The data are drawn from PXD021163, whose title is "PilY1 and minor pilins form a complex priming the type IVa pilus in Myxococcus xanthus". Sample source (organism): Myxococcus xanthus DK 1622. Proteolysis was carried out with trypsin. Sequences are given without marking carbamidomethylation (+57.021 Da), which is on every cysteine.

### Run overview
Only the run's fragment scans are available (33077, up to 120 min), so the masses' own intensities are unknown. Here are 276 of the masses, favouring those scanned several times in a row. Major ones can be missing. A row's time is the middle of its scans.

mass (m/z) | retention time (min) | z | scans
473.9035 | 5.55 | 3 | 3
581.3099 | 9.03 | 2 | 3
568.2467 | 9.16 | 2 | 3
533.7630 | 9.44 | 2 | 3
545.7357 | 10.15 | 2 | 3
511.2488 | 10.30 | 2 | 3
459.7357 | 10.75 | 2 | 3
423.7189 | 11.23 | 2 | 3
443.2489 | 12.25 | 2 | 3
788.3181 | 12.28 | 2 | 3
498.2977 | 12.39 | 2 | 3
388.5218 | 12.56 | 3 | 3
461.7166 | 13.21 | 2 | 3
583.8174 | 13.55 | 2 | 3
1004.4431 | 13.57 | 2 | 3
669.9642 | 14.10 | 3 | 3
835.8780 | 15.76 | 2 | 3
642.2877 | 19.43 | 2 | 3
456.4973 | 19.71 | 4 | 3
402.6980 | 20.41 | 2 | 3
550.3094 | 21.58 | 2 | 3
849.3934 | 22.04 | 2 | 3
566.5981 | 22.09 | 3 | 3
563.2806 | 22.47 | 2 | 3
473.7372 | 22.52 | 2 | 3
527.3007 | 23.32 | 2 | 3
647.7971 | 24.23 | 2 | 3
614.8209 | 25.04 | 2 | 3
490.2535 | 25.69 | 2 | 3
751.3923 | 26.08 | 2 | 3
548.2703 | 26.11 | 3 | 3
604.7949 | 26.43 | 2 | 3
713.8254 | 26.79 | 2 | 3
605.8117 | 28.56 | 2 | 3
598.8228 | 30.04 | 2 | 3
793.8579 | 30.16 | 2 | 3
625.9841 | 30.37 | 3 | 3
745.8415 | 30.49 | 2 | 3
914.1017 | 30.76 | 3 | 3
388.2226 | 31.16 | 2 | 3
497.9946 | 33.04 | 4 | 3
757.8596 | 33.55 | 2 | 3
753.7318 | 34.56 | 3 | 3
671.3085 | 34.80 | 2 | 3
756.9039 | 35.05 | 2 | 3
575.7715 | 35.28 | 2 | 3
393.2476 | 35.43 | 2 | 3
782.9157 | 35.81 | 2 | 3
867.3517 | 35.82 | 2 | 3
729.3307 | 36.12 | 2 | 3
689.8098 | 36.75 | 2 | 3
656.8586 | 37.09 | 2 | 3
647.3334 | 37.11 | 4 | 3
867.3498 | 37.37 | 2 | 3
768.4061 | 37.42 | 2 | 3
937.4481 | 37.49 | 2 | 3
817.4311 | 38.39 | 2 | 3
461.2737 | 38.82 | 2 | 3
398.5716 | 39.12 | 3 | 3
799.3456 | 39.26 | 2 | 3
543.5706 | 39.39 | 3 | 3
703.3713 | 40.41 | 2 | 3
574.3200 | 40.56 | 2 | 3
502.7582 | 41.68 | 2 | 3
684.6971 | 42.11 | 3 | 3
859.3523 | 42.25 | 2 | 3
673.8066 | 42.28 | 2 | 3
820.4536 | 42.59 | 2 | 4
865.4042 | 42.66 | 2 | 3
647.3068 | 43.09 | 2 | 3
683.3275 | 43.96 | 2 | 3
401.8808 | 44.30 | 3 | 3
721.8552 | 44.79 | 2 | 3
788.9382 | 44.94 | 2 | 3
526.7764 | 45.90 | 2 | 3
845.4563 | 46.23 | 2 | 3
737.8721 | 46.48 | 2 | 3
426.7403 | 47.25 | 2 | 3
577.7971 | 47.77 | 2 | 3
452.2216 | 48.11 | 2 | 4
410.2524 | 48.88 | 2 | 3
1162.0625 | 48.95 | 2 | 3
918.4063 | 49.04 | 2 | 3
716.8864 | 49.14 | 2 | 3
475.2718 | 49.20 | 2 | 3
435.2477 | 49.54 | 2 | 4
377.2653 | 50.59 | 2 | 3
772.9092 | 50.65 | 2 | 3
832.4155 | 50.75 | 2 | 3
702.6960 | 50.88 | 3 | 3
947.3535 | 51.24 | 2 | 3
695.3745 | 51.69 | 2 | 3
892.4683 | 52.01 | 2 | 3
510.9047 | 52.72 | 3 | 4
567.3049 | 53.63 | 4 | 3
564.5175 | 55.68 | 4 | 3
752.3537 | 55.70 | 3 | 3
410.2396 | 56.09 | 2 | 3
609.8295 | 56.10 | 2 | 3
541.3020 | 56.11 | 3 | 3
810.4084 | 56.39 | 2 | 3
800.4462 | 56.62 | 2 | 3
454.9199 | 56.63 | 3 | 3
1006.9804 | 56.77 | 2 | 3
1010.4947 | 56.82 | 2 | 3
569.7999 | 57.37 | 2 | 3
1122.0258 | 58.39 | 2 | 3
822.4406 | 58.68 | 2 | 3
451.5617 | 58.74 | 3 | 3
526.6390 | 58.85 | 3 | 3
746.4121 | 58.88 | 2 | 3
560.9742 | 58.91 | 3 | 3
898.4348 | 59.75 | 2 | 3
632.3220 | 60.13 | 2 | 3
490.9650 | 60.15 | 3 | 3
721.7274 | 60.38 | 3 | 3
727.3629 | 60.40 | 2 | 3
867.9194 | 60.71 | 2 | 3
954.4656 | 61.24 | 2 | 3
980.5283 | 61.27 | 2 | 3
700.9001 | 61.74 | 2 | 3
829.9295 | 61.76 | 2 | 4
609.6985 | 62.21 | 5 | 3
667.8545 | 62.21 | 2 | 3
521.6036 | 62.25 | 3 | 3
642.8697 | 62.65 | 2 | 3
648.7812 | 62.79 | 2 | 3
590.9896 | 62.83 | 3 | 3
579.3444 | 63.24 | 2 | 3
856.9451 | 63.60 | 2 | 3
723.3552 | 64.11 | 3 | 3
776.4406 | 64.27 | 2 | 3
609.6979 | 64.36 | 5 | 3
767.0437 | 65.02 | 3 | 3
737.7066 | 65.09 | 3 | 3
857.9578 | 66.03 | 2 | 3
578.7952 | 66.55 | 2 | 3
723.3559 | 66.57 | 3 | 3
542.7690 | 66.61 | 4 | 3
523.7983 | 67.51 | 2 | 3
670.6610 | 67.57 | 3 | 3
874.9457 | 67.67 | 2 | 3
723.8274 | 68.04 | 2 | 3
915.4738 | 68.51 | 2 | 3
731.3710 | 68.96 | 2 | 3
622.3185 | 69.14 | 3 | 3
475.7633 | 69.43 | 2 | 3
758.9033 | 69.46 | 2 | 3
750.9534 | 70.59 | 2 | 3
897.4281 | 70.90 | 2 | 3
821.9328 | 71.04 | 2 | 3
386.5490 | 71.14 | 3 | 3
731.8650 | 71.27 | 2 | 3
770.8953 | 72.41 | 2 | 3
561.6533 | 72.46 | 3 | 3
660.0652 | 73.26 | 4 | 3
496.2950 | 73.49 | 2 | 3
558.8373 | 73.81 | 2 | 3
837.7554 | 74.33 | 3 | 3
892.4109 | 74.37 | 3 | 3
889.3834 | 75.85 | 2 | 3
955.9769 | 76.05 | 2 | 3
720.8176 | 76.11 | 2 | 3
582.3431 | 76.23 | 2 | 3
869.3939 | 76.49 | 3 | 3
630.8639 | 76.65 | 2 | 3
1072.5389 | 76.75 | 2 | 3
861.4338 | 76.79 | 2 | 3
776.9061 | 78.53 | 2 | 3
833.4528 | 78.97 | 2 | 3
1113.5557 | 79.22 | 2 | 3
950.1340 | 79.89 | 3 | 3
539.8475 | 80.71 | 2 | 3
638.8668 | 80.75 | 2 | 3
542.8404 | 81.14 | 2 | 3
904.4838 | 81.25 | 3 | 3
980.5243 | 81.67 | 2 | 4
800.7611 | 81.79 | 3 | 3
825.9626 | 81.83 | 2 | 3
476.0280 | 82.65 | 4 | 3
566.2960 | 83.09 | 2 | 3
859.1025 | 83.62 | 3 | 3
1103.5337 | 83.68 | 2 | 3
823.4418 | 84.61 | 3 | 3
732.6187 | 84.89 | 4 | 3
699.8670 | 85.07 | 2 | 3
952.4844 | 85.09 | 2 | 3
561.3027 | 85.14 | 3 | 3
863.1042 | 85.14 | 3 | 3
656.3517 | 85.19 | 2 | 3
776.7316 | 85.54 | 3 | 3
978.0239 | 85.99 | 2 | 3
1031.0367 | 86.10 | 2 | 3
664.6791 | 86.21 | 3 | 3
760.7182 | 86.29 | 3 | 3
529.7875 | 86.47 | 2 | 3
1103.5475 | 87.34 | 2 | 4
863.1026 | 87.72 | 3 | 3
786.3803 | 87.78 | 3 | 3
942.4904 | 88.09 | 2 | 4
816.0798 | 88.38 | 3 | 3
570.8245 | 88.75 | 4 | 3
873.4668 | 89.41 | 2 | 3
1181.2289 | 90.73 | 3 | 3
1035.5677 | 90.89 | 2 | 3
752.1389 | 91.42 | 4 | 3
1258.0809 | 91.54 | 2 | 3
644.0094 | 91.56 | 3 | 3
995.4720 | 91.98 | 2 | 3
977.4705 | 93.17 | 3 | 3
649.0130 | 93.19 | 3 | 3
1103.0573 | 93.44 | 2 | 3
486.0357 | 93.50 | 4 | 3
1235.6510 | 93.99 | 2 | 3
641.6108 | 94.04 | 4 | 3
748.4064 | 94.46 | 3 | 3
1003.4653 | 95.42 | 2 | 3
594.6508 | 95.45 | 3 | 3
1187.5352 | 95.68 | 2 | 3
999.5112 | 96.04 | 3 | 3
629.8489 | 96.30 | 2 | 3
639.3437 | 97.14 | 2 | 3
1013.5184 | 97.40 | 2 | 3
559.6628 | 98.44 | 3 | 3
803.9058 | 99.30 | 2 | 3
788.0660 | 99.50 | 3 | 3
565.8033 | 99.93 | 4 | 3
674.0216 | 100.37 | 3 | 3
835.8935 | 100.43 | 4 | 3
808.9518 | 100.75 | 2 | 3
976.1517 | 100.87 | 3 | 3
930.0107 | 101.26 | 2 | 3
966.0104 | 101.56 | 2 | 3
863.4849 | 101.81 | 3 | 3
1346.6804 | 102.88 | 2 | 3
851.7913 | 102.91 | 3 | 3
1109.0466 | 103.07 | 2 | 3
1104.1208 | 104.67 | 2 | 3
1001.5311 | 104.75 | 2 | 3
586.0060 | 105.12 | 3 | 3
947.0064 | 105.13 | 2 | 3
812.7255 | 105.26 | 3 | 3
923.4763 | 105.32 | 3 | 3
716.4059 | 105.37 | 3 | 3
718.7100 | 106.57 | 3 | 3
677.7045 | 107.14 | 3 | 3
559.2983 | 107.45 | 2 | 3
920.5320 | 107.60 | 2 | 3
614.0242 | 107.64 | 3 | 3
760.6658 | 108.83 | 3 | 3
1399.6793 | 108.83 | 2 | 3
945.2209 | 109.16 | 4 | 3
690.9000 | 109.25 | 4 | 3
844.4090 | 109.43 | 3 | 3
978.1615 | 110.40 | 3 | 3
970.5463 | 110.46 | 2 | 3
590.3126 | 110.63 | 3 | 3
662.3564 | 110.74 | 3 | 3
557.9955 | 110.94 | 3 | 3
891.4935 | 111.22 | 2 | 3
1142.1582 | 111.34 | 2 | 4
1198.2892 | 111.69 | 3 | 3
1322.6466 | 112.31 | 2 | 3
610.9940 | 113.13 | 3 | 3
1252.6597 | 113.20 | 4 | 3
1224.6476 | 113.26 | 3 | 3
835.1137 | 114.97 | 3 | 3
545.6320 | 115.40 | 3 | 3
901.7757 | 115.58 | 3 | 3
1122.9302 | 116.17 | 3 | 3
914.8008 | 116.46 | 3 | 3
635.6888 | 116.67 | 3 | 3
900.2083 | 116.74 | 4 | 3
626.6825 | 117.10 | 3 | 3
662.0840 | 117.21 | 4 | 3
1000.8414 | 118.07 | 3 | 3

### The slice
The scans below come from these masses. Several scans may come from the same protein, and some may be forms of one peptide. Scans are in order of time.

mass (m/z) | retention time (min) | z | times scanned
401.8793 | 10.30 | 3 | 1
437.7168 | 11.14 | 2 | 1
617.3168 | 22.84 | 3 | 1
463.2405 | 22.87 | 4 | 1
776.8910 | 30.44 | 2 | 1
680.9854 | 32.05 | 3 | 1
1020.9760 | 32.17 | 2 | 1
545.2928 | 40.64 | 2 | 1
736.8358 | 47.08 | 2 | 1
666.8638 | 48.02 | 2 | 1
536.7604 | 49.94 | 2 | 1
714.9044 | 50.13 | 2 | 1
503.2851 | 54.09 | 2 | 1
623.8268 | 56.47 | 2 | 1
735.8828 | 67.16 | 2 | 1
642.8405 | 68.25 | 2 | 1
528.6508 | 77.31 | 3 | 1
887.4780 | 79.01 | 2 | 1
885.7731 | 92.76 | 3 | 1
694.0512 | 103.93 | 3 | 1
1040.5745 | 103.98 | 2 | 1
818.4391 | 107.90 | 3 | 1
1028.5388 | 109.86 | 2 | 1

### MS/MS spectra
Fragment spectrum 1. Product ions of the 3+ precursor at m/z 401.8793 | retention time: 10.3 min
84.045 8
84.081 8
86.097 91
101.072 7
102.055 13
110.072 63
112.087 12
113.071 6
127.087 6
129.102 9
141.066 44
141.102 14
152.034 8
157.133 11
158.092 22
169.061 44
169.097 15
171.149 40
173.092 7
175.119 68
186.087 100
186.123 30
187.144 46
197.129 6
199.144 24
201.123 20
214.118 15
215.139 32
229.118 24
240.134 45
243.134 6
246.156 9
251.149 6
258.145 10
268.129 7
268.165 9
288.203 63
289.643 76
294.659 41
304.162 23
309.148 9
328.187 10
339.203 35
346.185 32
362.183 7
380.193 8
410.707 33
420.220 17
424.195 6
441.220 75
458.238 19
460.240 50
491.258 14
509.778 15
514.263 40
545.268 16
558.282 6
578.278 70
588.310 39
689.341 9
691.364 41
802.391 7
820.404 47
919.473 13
Interpreted peaks: {"b2": 186.087, "imm(L/I)": 86.097, "y4 2+": 289.643, "y3": 441.220, "y4": 578.278, "y1": 175.119, "imm(H)": 110.072, "y7 2+": 460.240, "y6": 820.404, "b2-NH3": 169.061, "y5": 691.364, "internal-VV-CO": 171.149, "y6 2+": 410.707, "y5 2+": 346.185, "internal-EI-CO": 215.139, "internal-NV-CO": 186.123, "internal-VE": 229.118, "internal-VV": 199.144, "y2": 304.162, "a2": 158.092, "internal-VE-CO": 201.123, "internal-NV": 214.118, "y8 2+": 509.778, "y7": 919.473, "imm(E)": 102.055, "imm(R-NH3)": 112.087, "internal-VVE": 328.187, "imm(E-H2O)": 84.045, "internal-EIH": 380.193, "b3-NH3": 268.129, "internal-EIH-H2O": 362.183, "y6-H2O": 802.391, "y3-NH3": 424.195, "internal-IH": 251.149, "internal-EI": 243.134, "y9-NH3 2+": 558.282}
Proposed sequence: ANVVEIHHER
Estimated confidence: confident

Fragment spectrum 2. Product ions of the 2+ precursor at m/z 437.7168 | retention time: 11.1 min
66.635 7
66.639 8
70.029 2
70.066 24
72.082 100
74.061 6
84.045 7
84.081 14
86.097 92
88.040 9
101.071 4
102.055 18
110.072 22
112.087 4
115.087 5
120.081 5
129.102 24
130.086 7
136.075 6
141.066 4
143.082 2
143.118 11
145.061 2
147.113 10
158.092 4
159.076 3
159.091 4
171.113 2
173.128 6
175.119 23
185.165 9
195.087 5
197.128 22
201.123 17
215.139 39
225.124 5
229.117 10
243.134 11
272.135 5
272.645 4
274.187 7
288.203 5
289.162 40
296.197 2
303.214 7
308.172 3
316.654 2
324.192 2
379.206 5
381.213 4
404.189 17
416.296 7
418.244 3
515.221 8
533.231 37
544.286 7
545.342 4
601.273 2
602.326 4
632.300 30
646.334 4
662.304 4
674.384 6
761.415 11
Interpreted peaks: {"imm(V)": 72.082, "imm(L/I)": 86.097, "y2": 289.162, "a2": 215.139, "y4": 533.231, "y5": 632.300, "y1": 175.119, "a1": 102.055, "y3": 404.189, "b2": 243.134, "internal-VE": 229.117, "imm(D)": 88.040, "y4-H2O": 515.221, "imm(E-H2O)": 84.045, "b2-H2O": 225.124, "y2-NH3": 272.135, "y1-NH3": 158.092, "imm(R-NH3)": 112.087, "b3-H2O": 324.192, "y5 2+": 316.654}
Proposed sequence: ELVEDNR
Estimated confidence: confident
Likely co-fragmented peptide: LSEELRK (2+), giving y1 147.113, b2 201.123, y2 303.214, y3 416.296, y4 545.342, y5 674.384, y6 761.415

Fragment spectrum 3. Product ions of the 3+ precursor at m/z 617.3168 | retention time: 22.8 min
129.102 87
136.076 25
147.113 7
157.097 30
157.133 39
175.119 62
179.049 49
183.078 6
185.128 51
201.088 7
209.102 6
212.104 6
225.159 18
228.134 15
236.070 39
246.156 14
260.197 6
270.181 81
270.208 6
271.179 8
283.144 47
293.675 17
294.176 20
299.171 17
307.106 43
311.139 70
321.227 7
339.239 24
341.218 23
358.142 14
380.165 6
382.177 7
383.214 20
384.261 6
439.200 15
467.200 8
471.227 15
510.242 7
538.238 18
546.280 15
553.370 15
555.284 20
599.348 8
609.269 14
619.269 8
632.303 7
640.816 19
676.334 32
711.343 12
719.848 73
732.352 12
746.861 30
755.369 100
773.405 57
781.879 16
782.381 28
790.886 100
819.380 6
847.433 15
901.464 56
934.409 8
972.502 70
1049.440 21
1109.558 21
Interpreted peaks: {"y15 2+": 755.369, "y16 2+": 790.886, "a2": 129.102, "b3": 270.181, "y14 2+": 719.848, "y9": 972.502, "y1": 175.119, "y7": 773.405, "y8": 901.464, "y13 2+": 676.334, "b2": 157.097, "y15-NH3 2+": 746.861, "y16-NH3 2+": 782.381, "imm(Y)": 136.076, "b4": 341.218, "y10": 1109.558, "y3": 383.214, "y10 2+": 555.284, "y12 2+": 640.816, "y16-H2O 2+": 781.879, "y4": 546.280, "y17 2+": 847.433, "internal-GVA": 228.134, "y2": 246.156, "y14-NH3 2+": 711.343, "y12-NH3 2+": 632.303, "internal-AGNH": 380.165, "internal-HA": 209.102}
Proposed sequence: GVIAASAGNHAQGVAYHAR
Estimated confidence: confident
Likely co-fragmented peptide: LADDSLADEER (2+), giving b2 185.128, y5 619.269, y6 732.352, y7 819.380, y8 934.409, y9 1049.440

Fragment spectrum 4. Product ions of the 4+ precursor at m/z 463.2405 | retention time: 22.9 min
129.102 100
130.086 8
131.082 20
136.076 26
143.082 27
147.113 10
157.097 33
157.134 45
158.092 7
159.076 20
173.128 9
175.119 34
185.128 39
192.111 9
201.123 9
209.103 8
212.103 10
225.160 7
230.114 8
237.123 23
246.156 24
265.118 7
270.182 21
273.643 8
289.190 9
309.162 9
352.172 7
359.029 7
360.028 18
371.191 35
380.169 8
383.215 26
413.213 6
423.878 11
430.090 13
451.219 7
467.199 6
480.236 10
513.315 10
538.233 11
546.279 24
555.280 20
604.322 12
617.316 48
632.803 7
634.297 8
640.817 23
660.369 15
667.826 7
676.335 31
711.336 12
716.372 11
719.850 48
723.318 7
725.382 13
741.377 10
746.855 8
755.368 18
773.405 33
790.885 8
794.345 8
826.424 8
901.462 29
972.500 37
The same neutral mass as scan 3, at another charge and at about the same time. Shared peaks include that scan's y8, y9, y10 2+, y12 2+, y13 2+, y14 2+, y15 2+ and y16 2+.
Interpreted peaks: {"a2": 129.102, "y5": 617.316, "y14 2+": 719.850, "internal-IA-CO": 157.134, "internal-IA": 185.128, "y9": 972.500, "y1": 175.119, "y7": 773.405, "b2": 157.097, "y13 2+": 676.335, "y8": 901.462, "internal-AA": 143.082, "imm(Y)": 136.076, "y3": 383.215, "y4": 546.279, "y2": 246.156, "y12 2+": 640.817, "b3": 270.182, "y10 2+": 555.280, "internal-AS": 159.076, "internal-AS-CO": 131.082, "y15 2+": 755.368, "y14-NH3 2+": 711.336, "y14 3+": 480.236, "internal-AAS-H2O": 212.103, "y5 2+": 309.162, "y3 2+": 192.111, "y16 2+": 790.885, "y15-NH3 2+": 746.855, "internal-AGNH": 380.169, "internal-AAS": 230.114, "internal-HA": 209.103, "y4 2+": 273.643, "y1-NH3": 158.092, "y13-NH3 2+": 667.826}
Proposed sequence: GVIAASAGNHAQGVAYHAR
Estimated confidence: confident

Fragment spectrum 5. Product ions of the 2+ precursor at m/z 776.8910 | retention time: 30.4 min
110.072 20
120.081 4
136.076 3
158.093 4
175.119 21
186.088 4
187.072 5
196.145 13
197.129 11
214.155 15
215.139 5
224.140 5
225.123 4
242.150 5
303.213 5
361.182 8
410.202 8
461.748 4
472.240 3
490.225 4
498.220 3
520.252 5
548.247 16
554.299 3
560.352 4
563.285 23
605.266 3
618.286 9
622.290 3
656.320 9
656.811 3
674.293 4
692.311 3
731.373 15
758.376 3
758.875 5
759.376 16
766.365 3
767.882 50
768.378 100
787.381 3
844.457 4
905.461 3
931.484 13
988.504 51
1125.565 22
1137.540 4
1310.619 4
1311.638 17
Interpreted peaks: {"p-NH3 2+": 768.378, "y9": 988.504, "p-H2O 2+": 767.882, "y10 2+": 563.285, "y10": 1125.565, "y1": 175.119, "imm(H)": 110.072, "y12": 1311.638, "b5-NH3": 548.247, "y6": 731.373, "a2": 214.155, "y8": 931.484, "y5": 618.286, "y12 2+": 656.320, "y3": 361.182, "b4-H2O": 410.202, "b2": 242.150, "b2-H2O": 224.140, "internal-GE": 187.072, "y4": 490.225, "y7": 844.457, "y1-NH3": 158.093, "b2-NH3": 225.123, "b6-NH3": 605.266, "b7-NH3": 692.311, "b6": 622.290}
Proposed sequence: QLGEHGSLLQEGER
Estimated confidence: confident

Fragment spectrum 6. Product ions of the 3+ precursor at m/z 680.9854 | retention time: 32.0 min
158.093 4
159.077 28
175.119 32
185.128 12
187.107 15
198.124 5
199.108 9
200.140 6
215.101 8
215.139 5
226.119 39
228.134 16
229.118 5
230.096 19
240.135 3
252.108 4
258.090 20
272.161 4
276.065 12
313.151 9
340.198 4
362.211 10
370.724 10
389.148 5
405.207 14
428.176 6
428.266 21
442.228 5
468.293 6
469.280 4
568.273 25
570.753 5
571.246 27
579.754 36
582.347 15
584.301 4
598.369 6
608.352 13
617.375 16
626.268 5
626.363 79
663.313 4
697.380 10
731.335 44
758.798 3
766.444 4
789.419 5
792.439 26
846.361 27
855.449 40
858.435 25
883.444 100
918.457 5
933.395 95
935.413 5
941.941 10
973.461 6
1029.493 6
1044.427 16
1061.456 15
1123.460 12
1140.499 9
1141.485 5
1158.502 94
Interpreted peaks: {"b8": 883.444, "y7": 933.395, "y9": 1158.502, "b6": 626.363, "y5": 731.335, "a8": 855.449, "internal-PQ": 226.119, "y9 2+": 579.754, "y1": 175.119, "b2": 159.077, "y6": 846.361, "y9-NH3 2+": 571.246, "y4": 568.273, "b4": 428.266, "internal-PC": 258.090, "internal-PC-CO": 230.096, "y8-NH3": 1044.427, "y8": 1061.456, "y3": 405.207, "b6-H2O": 608.352, "internal-AI": 185.128, "y15 2+": 941.941, "b7 2+": 362.211, "internal-PQS": 313.151, "y9-H2O": 1140.499, "internal-PT": 199.108, "internal-PQSD": 428.176, "a6": 598.369, "internal-IRPT": 468.293, "y9-H2O 2+": 570.753, "internal-PQ-CO": 198.124, "y9-NH3": 1141.485, "b8 2+": 442.228, "b3": 272.161, "y1-NH3": 158.093}
Proposed sequence: SAIRPTPCPQSDYYTER
Estimated confidence: confident

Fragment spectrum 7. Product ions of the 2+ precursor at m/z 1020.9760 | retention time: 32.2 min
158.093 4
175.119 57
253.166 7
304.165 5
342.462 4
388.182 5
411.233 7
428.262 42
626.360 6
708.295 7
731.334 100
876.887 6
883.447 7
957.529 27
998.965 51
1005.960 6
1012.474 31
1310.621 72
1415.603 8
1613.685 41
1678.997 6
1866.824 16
The same neutral mass as scan 6, in a different charge state and at about the same time. Recurring here: scan 6's b4, b6, b8, y1 and y5.
Interpreted peaks: {"y5": 731.334, "b12": 1310.621, "y1": 175.119, "b4": 428.262, "y13": 1613.685, "p-NH3 2+": 1012.474, "b16": 1866.824, "y11": 1415.603, "y11 2+": 708.295, "b8": 883.447, "b4-NH3": 411.233, "b6": 626.360, "y14-NH3 2+": 876.887, "y3-NH3": 388.182, "y2": 304.165, "y1-NH3": 158.093}
Proposed sequence: SAIRPTPCPQSDYYTER
Estimated confidence: fairly confident

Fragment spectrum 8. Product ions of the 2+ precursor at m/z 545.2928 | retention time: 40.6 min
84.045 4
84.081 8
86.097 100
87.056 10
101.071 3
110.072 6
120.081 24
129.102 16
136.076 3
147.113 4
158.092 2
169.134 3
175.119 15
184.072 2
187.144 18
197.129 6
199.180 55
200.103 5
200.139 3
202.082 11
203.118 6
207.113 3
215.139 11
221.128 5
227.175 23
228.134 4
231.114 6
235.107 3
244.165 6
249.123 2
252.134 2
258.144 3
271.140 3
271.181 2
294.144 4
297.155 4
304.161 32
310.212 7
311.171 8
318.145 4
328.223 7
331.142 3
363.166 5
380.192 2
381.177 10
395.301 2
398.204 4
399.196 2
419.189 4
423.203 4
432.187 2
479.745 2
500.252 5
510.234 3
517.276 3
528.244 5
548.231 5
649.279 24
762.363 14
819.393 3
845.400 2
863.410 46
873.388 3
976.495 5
Interpreted peaks: {"imm(L/I)": 86.097, "a2": 199.180, "y7": 863.410, "y2": 304.161, "y5": 649.279, "b2": 227.175, "internal-LT-CO": 187.144, "y1": 175.119, "y6": 762.363, "internal-LT": 215.139, "b3-H2O": 310.212, "b3": 328.223, "internal-LT-H2O": 197.129, "y8": 976.495, "y4": 548.231, "y3": 419.189, "y7-H2O 2+": 423.203, "imm(E-H2O)": 84.045, "y7-H2O": 845.400, "y1-NH3": 158.092, "y8-H2O 2+": 479.745}
Proposed sequence: LLTLTEDER
Estimated confidence: confident

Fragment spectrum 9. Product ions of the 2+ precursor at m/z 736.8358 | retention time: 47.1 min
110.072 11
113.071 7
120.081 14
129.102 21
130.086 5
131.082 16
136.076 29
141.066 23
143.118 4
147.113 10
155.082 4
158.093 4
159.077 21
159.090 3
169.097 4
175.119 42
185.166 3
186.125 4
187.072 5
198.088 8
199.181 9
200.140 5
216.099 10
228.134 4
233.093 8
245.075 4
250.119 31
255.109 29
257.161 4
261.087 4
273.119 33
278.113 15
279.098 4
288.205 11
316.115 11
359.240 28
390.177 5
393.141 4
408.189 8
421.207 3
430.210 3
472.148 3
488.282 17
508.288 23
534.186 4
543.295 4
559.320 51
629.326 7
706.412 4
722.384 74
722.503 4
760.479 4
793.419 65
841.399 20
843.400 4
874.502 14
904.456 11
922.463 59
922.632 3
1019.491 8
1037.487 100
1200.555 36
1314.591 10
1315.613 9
Interpreted peaks: {"y9": 1037.487, "y6": 722.384, "y7": 793.419, "y8": 922.463, "y5": 559.320, "y1": 175.119, "y10": 1200.555, "b3": 273.119, "internal-NY-CO": 250.119, "b3-H2O": 255.109, "imm(Y)": 136.076, "y3": 359.240, "b2-H2O": 141.066, "b2": 159.077, "y4": 488.282, "a2": 131.082, "internal-NY": 278.113, "y2": 288.205, "y8-H2O": 904.456, "internal-DEA": 316.115, "internal-TN": 216.099, "y11": 1314.591, "internal-TN-H2O": 198.088, "internal-YD": 279.098, "y1-NH3": 158.093, "internal-NYD": 393.141, "internal-DE": 245.075, "b5-NH3": 534.186}
Proposed sequence: GTNYDEAYAEALR
Estimated confidence: confident

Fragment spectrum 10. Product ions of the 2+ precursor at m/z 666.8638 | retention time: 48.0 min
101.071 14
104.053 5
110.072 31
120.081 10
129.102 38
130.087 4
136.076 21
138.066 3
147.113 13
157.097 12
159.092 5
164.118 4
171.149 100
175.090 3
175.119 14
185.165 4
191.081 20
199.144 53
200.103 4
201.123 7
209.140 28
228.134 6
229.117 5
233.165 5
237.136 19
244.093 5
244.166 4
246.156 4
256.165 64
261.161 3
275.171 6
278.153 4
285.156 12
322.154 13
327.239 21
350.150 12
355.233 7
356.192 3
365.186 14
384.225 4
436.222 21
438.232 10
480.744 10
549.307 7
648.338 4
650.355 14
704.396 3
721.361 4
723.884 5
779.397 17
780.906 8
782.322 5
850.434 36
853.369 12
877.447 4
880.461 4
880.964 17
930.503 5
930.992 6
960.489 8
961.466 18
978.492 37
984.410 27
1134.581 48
Interpreted peaks: {"a2": 171.149, "b3": 256.165, "b2": 199.144, "y11": 1134.581, "y1-H2O": 129.102, "y9": 978.492, "y8": 850.434, "a4": 327.239, "y4": 436.222, "y9-NH3": 961.466, "y7": 779.397, "y6": 650.355, "y3": 365.186, "imm(Q)": 101.071, "y1": 147.113, "internal-GVQ": 285.156, "internal-VG": 157.097, "y9-H2O 2+": 480.744, "y9-H2O": 960.489, "b4": 355.233, "y5": 549.307, "internal-VQ": 228.134, "imm(M)": 104.053, "y1-NH3": 130.087, "y2": 278.153, "internal-VGVQ": 384.225, "internal-QA": 200.103, "internal-GVQA": 356.192}
Proposed sequence: VVGVQAETIASMK
Estimated confidence: confident

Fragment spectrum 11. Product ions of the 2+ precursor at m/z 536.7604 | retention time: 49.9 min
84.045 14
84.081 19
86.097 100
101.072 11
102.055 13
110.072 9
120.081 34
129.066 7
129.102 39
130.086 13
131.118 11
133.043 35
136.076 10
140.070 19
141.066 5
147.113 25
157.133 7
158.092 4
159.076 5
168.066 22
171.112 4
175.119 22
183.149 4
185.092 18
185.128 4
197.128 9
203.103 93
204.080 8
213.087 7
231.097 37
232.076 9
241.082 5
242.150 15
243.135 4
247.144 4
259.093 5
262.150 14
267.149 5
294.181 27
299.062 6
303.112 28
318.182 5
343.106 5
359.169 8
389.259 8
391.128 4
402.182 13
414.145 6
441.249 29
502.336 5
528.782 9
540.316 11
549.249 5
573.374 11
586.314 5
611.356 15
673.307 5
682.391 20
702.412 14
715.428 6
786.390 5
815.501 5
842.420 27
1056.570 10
Interpreted peaks: {"a2": 203.103, "y1-H2O": 129.102, "b2": 231.097, "imm(C(cam))": 133.043, "imm(F)": 120.081, "y3": 441.249, "internal-CAA": 303.112, "y7": 842.420, "y2": 294.181, "y1": 147.113, "y6": 682.391, "imm(K-NH3)": 84.081, "internal-AAV": 242.150, "y5": 611.356, "y4-NH3 2+": 262.150, "imm(E-H2O)": 84.045, "y1-NH3": 130.086, "internal-CAAV": 402.182, "imm(E)": 102.055, "y4": 540.316, "b2-H2O": 213.087, "internal-AVF": 318.182, "b3": 391.128}
Proposed sequence: TECAAVFFK
Estimated confidence: confident
Likely co-fragmented peptide: EEIEAITLR (2+), giving y1 175.119, b2 259.093, y4 502.336, y5 573.374, y6 702.412, b7 786.390, y7 815.501

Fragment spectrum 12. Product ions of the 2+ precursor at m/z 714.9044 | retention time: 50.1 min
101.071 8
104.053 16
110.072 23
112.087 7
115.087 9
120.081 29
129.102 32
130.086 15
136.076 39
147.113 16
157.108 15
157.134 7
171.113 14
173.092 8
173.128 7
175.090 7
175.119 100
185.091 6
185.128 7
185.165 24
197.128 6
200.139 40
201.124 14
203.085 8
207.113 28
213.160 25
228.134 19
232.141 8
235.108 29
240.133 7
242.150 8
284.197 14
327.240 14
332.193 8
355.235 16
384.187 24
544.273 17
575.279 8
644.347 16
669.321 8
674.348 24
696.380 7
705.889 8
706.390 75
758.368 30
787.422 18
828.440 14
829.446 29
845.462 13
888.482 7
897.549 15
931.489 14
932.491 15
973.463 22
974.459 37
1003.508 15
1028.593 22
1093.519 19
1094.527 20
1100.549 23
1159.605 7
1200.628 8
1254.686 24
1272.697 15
Interpreted peaks: {"y1": 175.119, "p-NH3 2+": 706.390, "b12": 1254.686, "y3-NH3": 384.187, "b10": 1028.593, "imm(M)": 104.053, "y1-H2O": 157.108, "b9": 897.549, "y12": 1272.697, "y7": 845.462, "p-H2O 2+": 705.889, "imm(R-NH3)": 112.087, "y11": 1159.605}
Proposed sequence: RLGVSATIVMPER
Estimated confidence: confident

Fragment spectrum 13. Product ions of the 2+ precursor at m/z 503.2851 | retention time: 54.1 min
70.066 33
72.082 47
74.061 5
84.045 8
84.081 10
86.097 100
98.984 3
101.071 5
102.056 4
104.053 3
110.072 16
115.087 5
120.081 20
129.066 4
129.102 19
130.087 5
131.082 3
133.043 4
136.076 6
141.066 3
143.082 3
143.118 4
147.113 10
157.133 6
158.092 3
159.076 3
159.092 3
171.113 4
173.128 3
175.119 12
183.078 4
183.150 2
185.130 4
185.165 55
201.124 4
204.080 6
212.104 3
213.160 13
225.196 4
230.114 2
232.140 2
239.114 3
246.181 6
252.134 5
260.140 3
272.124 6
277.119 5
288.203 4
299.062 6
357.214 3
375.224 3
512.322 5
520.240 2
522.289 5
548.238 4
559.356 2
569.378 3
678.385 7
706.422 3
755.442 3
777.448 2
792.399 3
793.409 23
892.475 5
Interpreted peaks: {"imm(L/I)": 86.097, "a2": 185.165, "imm(V)": 72.082, "y7": 793.409, "imm(F)": 120.081, "y1-H2O": 129.102, "b2": 213.160, "imm(K-NH3)": 84.081, "y1": 147.113, "imm(E-H2O)": 84.045, "y6": 678.385, "internal-VDG": 272.124, "y2": 246.181, "y8": 892.475, "internal-FE": 277.119, "y4": 522.289, "y1-NH3": 130.087, "imm(E)": 102.056, "y3": 375.224, "y3-H2O": 357.214}
Proposed sequence: LVDGVFEVK
Estimated confidence: confident

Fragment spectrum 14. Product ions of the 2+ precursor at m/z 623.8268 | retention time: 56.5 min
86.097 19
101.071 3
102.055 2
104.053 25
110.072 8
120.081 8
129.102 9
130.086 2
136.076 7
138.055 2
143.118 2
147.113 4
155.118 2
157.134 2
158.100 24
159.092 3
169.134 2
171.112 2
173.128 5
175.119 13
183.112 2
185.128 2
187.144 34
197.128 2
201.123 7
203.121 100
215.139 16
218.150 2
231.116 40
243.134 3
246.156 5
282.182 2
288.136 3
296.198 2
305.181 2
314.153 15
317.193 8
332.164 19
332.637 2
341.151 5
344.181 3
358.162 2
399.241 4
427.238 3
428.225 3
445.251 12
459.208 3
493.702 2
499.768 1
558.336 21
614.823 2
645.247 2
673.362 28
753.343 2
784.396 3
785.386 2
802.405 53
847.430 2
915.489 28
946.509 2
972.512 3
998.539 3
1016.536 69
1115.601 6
Interpreted peaks: {"a2": 203.121, "y9": 1016.536, "b7": 802.405, "b2": 231.116, "internal-TL-CO": 187.144, "y8": 915.489, "y6": 673.362, "imm(M)": 104.053, "y5": 558.336, "b3": 332.164, "imm(L/I)": 86.097, "internal-TL": 215.139, "b3-H2O": 314.153, "y1": 175.119, "b4": 445.251, "y3": 317.193, "internal-VT": 201.123, "y10": 1115.601, "internal-VT-CO": 173.128, "y2": 246.156, "b4-H2O": 427.238, "internal-LE": 243.134, "internal-TLE": 344.181, "y4-NH3": 428.225, "imm(Q)": 101.071, "internal-TLED": 459.208, "b7-H2O": 784.396, "internal-TL-H2O": 197.128, "imm(E)": 102.055, "p-H2O 2+": 614.823, "internal-LED": 358.162, "internal-VT-H2O": 183.112, "y7-NH3": 785.386, "y9-H2O 2+": 499.768}
Proposed sequence: MVTLEDIQAAR
Estimated confidence: confident

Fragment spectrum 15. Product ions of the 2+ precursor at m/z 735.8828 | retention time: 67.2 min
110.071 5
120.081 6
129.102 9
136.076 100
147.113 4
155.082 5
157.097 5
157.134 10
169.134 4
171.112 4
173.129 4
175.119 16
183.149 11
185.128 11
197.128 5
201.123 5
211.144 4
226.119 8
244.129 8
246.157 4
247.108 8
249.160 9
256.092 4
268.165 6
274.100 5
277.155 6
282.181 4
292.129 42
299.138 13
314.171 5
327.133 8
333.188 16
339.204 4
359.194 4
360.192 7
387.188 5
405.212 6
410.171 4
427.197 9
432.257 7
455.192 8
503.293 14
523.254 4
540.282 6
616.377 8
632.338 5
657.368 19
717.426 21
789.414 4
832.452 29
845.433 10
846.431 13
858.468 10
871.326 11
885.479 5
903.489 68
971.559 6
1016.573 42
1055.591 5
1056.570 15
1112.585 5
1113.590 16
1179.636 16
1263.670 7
Interpreted peaks: {"imm(Y)": 136.076, "y9": 903.489, "y10": 1016.573, "b3": 292.129, "y8": 832.452, "y7": 717.426, "y1": 175.119, "y11": 1179.636, "y3": 333.188, "y5": 503.293, "internal-YY-CO": 299.138, "internal-LA": 185.128, "internal-LA-CO": 157.134, "a4": 427.197, "internal-YL-CO": 249.160, "internal-YY": 327.133, "y6": 616.377, "b4": 455.192, "y4": 432.257, "internal-YL": 277.155, "y9-H2O": 885.479, "y2": 246.157, "internal-AV": 171.112}
Proposed sequence: GAYYLADTLAVSAR
Estimated confidence: confident
Likely co-fragmented peptide: GVSLGPIGMPAGSAVR (2+), giving b2 157.097, b3 244.129, y7 657.368, y9 845.433, y12 1112.585

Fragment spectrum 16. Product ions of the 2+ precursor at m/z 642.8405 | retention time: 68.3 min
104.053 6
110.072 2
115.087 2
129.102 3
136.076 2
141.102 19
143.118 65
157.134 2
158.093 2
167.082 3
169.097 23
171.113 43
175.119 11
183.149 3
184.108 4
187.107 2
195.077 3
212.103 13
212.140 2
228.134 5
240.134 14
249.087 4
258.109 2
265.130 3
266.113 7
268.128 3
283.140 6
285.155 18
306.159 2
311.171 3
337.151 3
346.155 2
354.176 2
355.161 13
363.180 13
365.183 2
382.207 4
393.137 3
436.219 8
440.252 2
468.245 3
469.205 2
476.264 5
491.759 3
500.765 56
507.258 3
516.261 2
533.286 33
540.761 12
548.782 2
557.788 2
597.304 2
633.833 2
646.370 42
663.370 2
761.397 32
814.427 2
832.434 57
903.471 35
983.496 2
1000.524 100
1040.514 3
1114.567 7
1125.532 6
Interpreted peaks: {"y10": 1000.524, "a2": 143.118, "y8": 832.434, "y10 2+": 500.765, "b2": 171.113, "y6": 646.370, "y9": 903.471, "y5": 533.286, "y7": 761.397, "internal-PA": 169.097, "internal-PA-CO": 141.102, "b3": 285.155, "internal-PAA": 240.134, "y3": 363.180, "internal-NP": 212.103, "internal-PAAD": 355.161, "y1": 175.119, "b5-NH3": 436.219, "y11": 1114.567, "internal-NPA": 283.140, "imm(M)": 104.053, "y4": 476.264, "internal-LN": 228.134, "internal-NP-CO": 184.108, "b4": 382.207, "internal-PAADL": 468.245, "y10-H2O 2+": 491.759, "b3-NH3": 268.128, "b6-NH3": 507.258, "internal-NPAA": 354.176, "p-H2O 2+": 633.833, "y3-NH3": 346.155, "y10-NH3": 983.496, "y2": 306.159, "internal-AAD": 258.109, "y5-NH3": 516.261, "y11 2+": 557.788, "y11-H2O 2+": 548.782, "y8-H2O": 814.427, "y1-NH3": 158.093, "b4-NH3": 365.183}
Proposed sequence: GLNPAADLGLGMR
Estimated confidence: confident

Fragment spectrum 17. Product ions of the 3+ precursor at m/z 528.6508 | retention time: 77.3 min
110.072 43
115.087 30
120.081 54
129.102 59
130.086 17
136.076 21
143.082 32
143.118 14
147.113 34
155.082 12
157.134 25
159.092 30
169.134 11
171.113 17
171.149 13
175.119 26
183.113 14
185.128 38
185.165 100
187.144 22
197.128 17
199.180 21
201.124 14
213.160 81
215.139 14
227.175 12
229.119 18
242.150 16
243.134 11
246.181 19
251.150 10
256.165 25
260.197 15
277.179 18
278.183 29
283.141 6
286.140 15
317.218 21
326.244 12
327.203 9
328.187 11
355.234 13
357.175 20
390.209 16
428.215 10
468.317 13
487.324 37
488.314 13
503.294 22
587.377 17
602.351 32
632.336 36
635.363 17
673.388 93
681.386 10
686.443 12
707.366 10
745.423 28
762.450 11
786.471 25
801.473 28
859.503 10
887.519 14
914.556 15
Interpreted peaks: {"a2": 185.165, "y7": 673.388, "b2": 213.160, "y1-H2O": 129.102, "y5": 487.324, "y1": 147.113, "y6": 602.351, "y8": 786.471, "internal-LAA": 256.165, "y3": 317.218, "internal-IADG": 357.175, "y2": 246.181, "y1-NH3": 130.086, "internal-GIA": 242.150, "internal-DGI": 286.140, "y9": 887.519, "b5": 468.317, "b3": 326.244, "internal-LAAA": 327.203}
Proposed sequence: VLLAAAGTTIADGIAVK
Estimated confidence: confident

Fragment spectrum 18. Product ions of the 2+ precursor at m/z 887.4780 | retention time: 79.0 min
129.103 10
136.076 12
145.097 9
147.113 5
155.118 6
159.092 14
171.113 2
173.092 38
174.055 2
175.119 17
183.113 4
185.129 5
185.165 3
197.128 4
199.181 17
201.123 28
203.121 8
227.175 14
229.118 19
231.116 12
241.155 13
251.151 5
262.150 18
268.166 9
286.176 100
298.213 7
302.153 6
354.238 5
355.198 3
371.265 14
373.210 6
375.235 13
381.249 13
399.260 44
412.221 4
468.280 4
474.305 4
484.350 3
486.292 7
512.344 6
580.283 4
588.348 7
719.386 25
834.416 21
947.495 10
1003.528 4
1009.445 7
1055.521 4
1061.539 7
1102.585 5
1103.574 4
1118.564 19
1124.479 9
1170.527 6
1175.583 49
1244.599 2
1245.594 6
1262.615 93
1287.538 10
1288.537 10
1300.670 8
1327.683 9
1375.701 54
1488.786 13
Interpreted peaks: {"b3": 286.176, "y12": 1262.615, "y13": 1375.701, "y11": 1175.583, "b4": 399.260, "b2": 173.092, "internal-LS": 201.123, "y6": 719.386, "y7": 834.416, "internal-ID": 229.118, "y10": 1118.564, "y2": 262.150, "internal-II-CO": 199.181, "y1": 175.119, "internal-II": 227.175, "a4": 371.265, "y14": 1488.786, "y3": 375.235, "b4-H2O": 381.249, "y8": 947.495, "a2": 145.097, "b3-H2O": 268.166, "y9": 1061.539, "y5": 588.348, "internal-AII": 298.213, "y12-NH3": 1245.594, "b5": 512.344, "internal-AI": 185.129, "internal-LS-H2O": 183.113, "y4": 474.305, "a5": 484.350, "y12-H2O": 1244.599}
Proposed sequence: TAIILSGGNIDMNVISR
Estimated confidence: confident
Likely co-fragmented peptide: VMAWYDNEWGFSNR (2+), giving b2 231.116, b3 302.153, y5 580.283, y8 1009.445, y9 1124.479, y10 1287.538

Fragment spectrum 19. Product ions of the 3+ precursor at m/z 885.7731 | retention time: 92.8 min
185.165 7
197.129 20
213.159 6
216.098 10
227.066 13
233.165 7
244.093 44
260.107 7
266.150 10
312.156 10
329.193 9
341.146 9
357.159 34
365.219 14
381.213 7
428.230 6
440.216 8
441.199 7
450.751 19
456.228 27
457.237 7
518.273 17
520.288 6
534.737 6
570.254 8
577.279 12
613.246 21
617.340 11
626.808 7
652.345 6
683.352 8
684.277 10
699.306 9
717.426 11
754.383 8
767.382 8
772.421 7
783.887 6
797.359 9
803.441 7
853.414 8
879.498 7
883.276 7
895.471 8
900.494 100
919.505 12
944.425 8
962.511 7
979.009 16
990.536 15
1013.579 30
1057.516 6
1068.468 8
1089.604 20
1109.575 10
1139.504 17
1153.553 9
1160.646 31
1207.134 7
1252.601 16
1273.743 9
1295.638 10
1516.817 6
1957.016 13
Interpreted peaks: {"y8": 900.494, "b2": 244.093, "internal-PVC": 357.159, "y10": 1160.646, "y9": 1013.579, "internal-PVCV": 456.228, "internal-PVDEGD": 613.246, "internal-PV": 197.129, "y8 2+": 450.751, "b10": 1139.504, "y4": 518.273, "y18 2+": 979.009, "b2-NH3": 227.066, "y18": 1957.016, "y5": 617.340, "a2": 216.098, "internal-PVD": 312.156, "b3": 341.146, "b4": 440.216, "internal-PSVVHY": 683.352, "internal-PVDE": 441.199, "y7": 803.441, "y3": 381.213, "internal-VC": 260.107, "y14": 1516.817, "internal-PVCVPV": 652.345, "internal-PSVVH": 520.288}
Proposed sequence: DQPVCVPVDEGDALFLPSVVHYAK
Estimated confidence: confident

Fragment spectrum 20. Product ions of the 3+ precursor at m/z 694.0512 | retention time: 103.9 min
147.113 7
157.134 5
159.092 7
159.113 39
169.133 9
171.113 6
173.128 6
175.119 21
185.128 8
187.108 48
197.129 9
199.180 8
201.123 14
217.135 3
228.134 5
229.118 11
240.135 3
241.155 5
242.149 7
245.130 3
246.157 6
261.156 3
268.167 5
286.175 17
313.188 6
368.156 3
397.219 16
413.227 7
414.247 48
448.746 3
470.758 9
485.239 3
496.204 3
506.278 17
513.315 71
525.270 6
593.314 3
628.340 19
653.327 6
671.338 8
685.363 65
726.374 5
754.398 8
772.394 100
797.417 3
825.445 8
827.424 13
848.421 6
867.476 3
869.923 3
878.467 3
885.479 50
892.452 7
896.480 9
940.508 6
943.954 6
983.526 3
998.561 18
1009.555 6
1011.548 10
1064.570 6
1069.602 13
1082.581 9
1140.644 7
Interpreted peaks: {"y8": 772.394, "y5": 513.315, "y7": 685.363, "y9": 885.479, "b2": 187.108, "y4": 414.247, "a2": 159.113, "y1": 175.119, "y6": 628.340, "y10": 998.561, "b3": 286.175, "y4-NH3": 397.219, "internal-LS": 201.123, "b10": 827.424, "y11": 1069.602, "internal-VE": 229.118, "b12": 1011.548, "internal-VP": 197.129, "b13": 1082.581, "internal-VP-CO": 169.133, "internal-LA": 185.128, "b8": 671.338, "internal-GLA": 242.149, "y12": 1140.644, "b8-H2O": 653.327, "b11": 940.508, "internal-AV": 171.113, "b13-H2O": 1064.570, "y2": 246.157, "internal-LS-CO": 173.128, "internal-GLAA": 313.188, "b6-H2O": 525.270, "internal-LA-CO": 157.134, "internal-GAV": 228.134, "b3-H2O": 268.167, "y9-H2O": 867.476, "internal-PAA": 240.135}
Proposed sequence: SVVEGAGAVGLAALLSGDVPAAR
Estimated confidence: confident

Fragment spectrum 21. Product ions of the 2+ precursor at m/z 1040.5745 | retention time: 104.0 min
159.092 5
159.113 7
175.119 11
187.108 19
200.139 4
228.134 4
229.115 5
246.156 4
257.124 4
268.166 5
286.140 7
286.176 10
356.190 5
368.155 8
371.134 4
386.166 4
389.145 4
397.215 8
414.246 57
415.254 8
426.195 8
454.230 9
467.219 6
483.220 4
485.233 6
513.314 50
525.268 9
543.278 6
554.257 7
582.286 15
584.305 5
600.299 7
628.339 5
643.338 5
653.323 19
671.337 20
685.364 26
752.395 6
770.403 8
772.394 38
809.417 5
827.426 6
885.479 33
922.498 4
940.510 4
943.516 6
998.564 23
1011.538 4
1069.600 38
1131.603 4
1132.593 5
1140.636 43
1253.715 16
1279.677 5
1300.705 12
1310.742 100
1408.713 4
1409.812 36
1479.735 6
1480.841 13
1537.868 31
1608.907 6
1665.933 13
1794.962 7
Same neutral mass as scan 20, in a different charge state and at about the same time. Shared peaks include scan 20's y5, y6, y7, y8, y9, y10, y11 and y12.
Interpreted peaks: {"y14": 1310.742, "y4": 414.246, "y5": 513.314, "y12": 1140.636, "y11": 1069.600, "y8": 772.394, "y15": 1409.812, "y9": 885.479, "y17": 1537.868, "y7": 685.364, "y10": 998.564, "b8": 671.337, "b8-H2O": 653.323, "b2": 187.108, "y13": 1253.715, "b7-H2O": 582.286, "y16": 1480.841, "y19": 1665.933, "y1": 175.119, "b3": 286.176, "b6-H2O": 525.268, "b5-H2O": 454.230, "b9": 770.403, "a2": 159.113, "b7": 600.299, "internal-VEG": 286.140, "y20": 1794.962, "b9-H2O": 752.395, "b10": 827.426, "y18": 1608.907, "b6": 543.278, "b10-H2O": 809.417, "y6": 628.339, "a8": 643.338, "b3-H2O": 268.166, "internal-GAV": 228.134, "b12": 1011.538, "b11-H2O": 922.498, "b11": 940.510, "internal-GAGA": 257.124, "y2": 246.156}
Proposed sequence: SVVEGAGAVGLAALLSGDVPAAR
Estimated confidence: confident

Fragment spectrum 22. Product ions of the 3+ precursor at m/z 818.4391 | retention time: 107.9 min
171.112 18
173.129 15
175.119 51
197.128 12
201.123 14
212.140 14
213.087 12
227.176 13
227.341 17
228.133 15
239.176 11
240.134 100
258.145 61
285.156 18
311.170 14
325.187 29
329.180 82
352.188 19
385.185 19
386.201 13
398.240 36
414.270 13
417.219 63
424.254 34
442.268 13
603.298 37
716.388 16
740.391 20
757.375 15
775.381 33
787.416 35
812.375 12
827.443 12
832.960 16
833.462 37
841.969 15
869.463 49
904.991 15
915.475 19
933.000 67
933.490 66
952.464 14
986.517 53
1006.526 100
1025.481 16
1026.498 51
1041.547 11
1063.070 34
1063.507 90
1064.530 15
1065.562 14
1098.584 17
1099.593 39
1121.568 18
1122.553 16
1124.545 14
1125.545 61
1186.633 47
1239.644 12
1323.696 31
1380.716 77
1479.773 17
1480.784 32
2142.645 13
Interpreted peaks: {"b3-H2O": 240.134, "y20 2+": 1006.526, "b4": 329.180, "y13": 1380.716, "y19 2+": 933.000, "y4": 417.219, "b3": 258.145, "y9": 986.517, "y1": 175.119, "b19 2+": 869.463, "y11": 1186.633, "y10": 1099.593, "y5": 603.298, "y7": 787.416, "b5-H2O": 424.254, "y21 2+": 1063.070, "y12": 1323.696, "y14 2+": 740.391, "y8": 915.475, "internal-VA": 171.112, "y22 2+": 1098.584, "y14": 1479.773, "y6": 716.388, "internal-TV-CO": 173.129, "b4-H2O": 311.170, "internal-TV": 201.123, "a5": 414.270, "b5": 442.268}
Proposed sequence: GTVALFGATGVVGHSIAQALWGQGR
Estimated confidence: confident

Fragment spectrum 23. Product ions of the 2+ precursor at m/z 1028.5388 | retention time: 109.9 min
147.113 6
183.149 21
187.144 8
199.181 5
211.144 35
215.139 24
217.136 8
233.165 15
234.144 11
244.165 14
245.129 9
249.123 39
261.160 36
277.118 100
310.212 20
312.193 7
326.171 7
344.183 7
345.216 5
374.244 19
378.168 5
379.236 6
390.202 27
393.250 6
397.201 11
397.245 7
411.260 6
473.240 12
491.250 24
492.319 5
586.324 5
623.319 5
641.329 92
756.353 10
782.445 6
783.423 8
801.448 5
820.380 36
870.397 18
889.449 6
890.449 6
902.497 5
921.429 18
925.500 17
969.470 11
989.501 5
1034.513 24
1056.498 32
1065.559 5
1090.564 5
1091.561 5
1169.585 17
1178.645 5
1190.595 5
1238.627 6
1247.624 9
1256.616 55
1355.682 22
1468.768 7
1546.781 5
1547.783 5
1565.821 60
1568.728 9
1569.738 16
Interpreted peaks: {"b2": 277.118, "y5": 641.329, "y14": 1565.821, "y11": 1256.616, "a2": 249.123, "internal-PL": 211.144, "y9": 1056.498, "b3": 390.202, "internal-LT": 215.139, "b4": 491.250, "y12": 1355.682, "internal-PL-CO": 183.149, "internal-PLV": 310.212, "y7": 870.397, "y10": 1169.585, "b4-H2O": 473.240, "y8": 969.470, "y2": 234.144, "y6": 756.353, "internal-PF": 245.129, "internal-LT-CO": 187.144, "internal-PF-CO": 217.136, "internal-ELT-H2O": 326.171, "internal-LTP": 312.193, "internal-PLVS": 397.245, "y13": 1468.768, "internal-ELT": 344.183, "b7-H2O": 782.445, "internal-TPLV": 411.260, "y1": 147.113, "y5-H2O": 623.319}
Proposed sequence: FELTPLVSLSVNDPFYSK
Estimated confidence: confident

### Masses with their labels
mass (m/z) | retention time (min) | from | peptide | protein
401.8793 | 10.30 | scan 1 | ANVVEIHHER | ilvA
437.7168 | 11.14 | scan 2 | ELVEDNR | hscA
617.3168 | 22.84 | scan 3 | GVIAASAGNHAQGVAYHAR | ilvA
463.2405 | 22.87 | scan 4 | GVIAASAGNHAQGVAYHAR | ilvA
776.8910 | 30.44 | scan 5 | QLGEHGSLLQEGER | hscA
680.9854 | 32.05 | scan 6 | SAIRPTPCPQSDYYTER | ilvA
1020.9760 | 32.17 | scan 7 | SAIRPTPCPQSDYYTER | ilvA
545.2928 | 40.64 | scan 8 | LLTLTEDER | ilvA
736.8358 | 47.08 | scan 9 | GTNYDEAYAEALR | ilvA
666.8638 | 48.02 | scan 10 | VVGVQAETIASMK | ilvA
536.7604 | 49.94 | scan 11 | TECAAVFFK | ilvA
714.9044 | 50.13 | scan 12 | RLGVSATIVMPER | ilvA
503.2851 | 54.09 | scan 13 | LVDGVFEVK | hscA
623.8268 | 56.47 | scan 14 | MVTLEDIQAAR | ilvA
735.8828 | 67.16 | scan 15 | GAYYLADTLAVSAR | Outer membrane beta-barrel domain-containing protein (Q1D9B5)
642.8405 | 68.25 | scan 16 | GLNPAADLGLGMR | Outer membrane beta-barrel domain-containing protein (Q1D9B5)
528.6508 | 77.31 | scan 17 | VLLAAAGTTIADGIAVK | ilvA
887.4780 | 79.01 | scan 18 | TAIILSGGNIDMNVISR | ilvA
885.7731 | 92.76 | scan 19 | DQPVCVPVDEGDALFLPSVVHYAK | hscA
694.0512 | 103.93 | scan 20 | SVVEGAGAVGLAALLSGDVPAAR | ilvA
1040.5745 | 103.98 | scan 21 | SVVEGAGAVGLAALLSGDVPAAR | ilvA
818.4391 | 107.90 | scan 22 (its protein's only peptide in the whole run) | GTVALFGATGVVGHSIAQALWGQGR | NAD-dependent epimerase/dehydratase family protein (Q1D3Y2) (rests on one peptide)
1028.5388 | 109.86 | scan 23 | FELTPLVSLSVNDPFYSK | Outer membrane beta-barrel domain-containing protein (Q1D9B5)

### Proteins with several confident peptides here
- Scans 1, 3, 4, 6, 7, 8, 9, 10, 11, 12, 14, 17, 18, 20 and 21: 12 peptides of Threonine dehydratase (ilvA, Q1D012). These scans cover residues 1-11, 16-41, 60-68, 71-102, 123-135, 200-212, 221-237, 275-297, 301-317 and 355-364 of its 405 residues.
- Scans 2, 5, 13 and 19: 4 peptides of Chaperone protein HscA homolog (hscA, Q1D2G2). These scans cover residues 37-60, 219-227, 442-448 and 545-558 of its 615 residues.
- Scans 15, 16 and 23: 3 peptides of Outer membrane beta-barrel domain-containing protein (MXAN_2539, Q1D9B5). These scans cover residues 96-113, 120-133 and 209-221 of its 275 residues.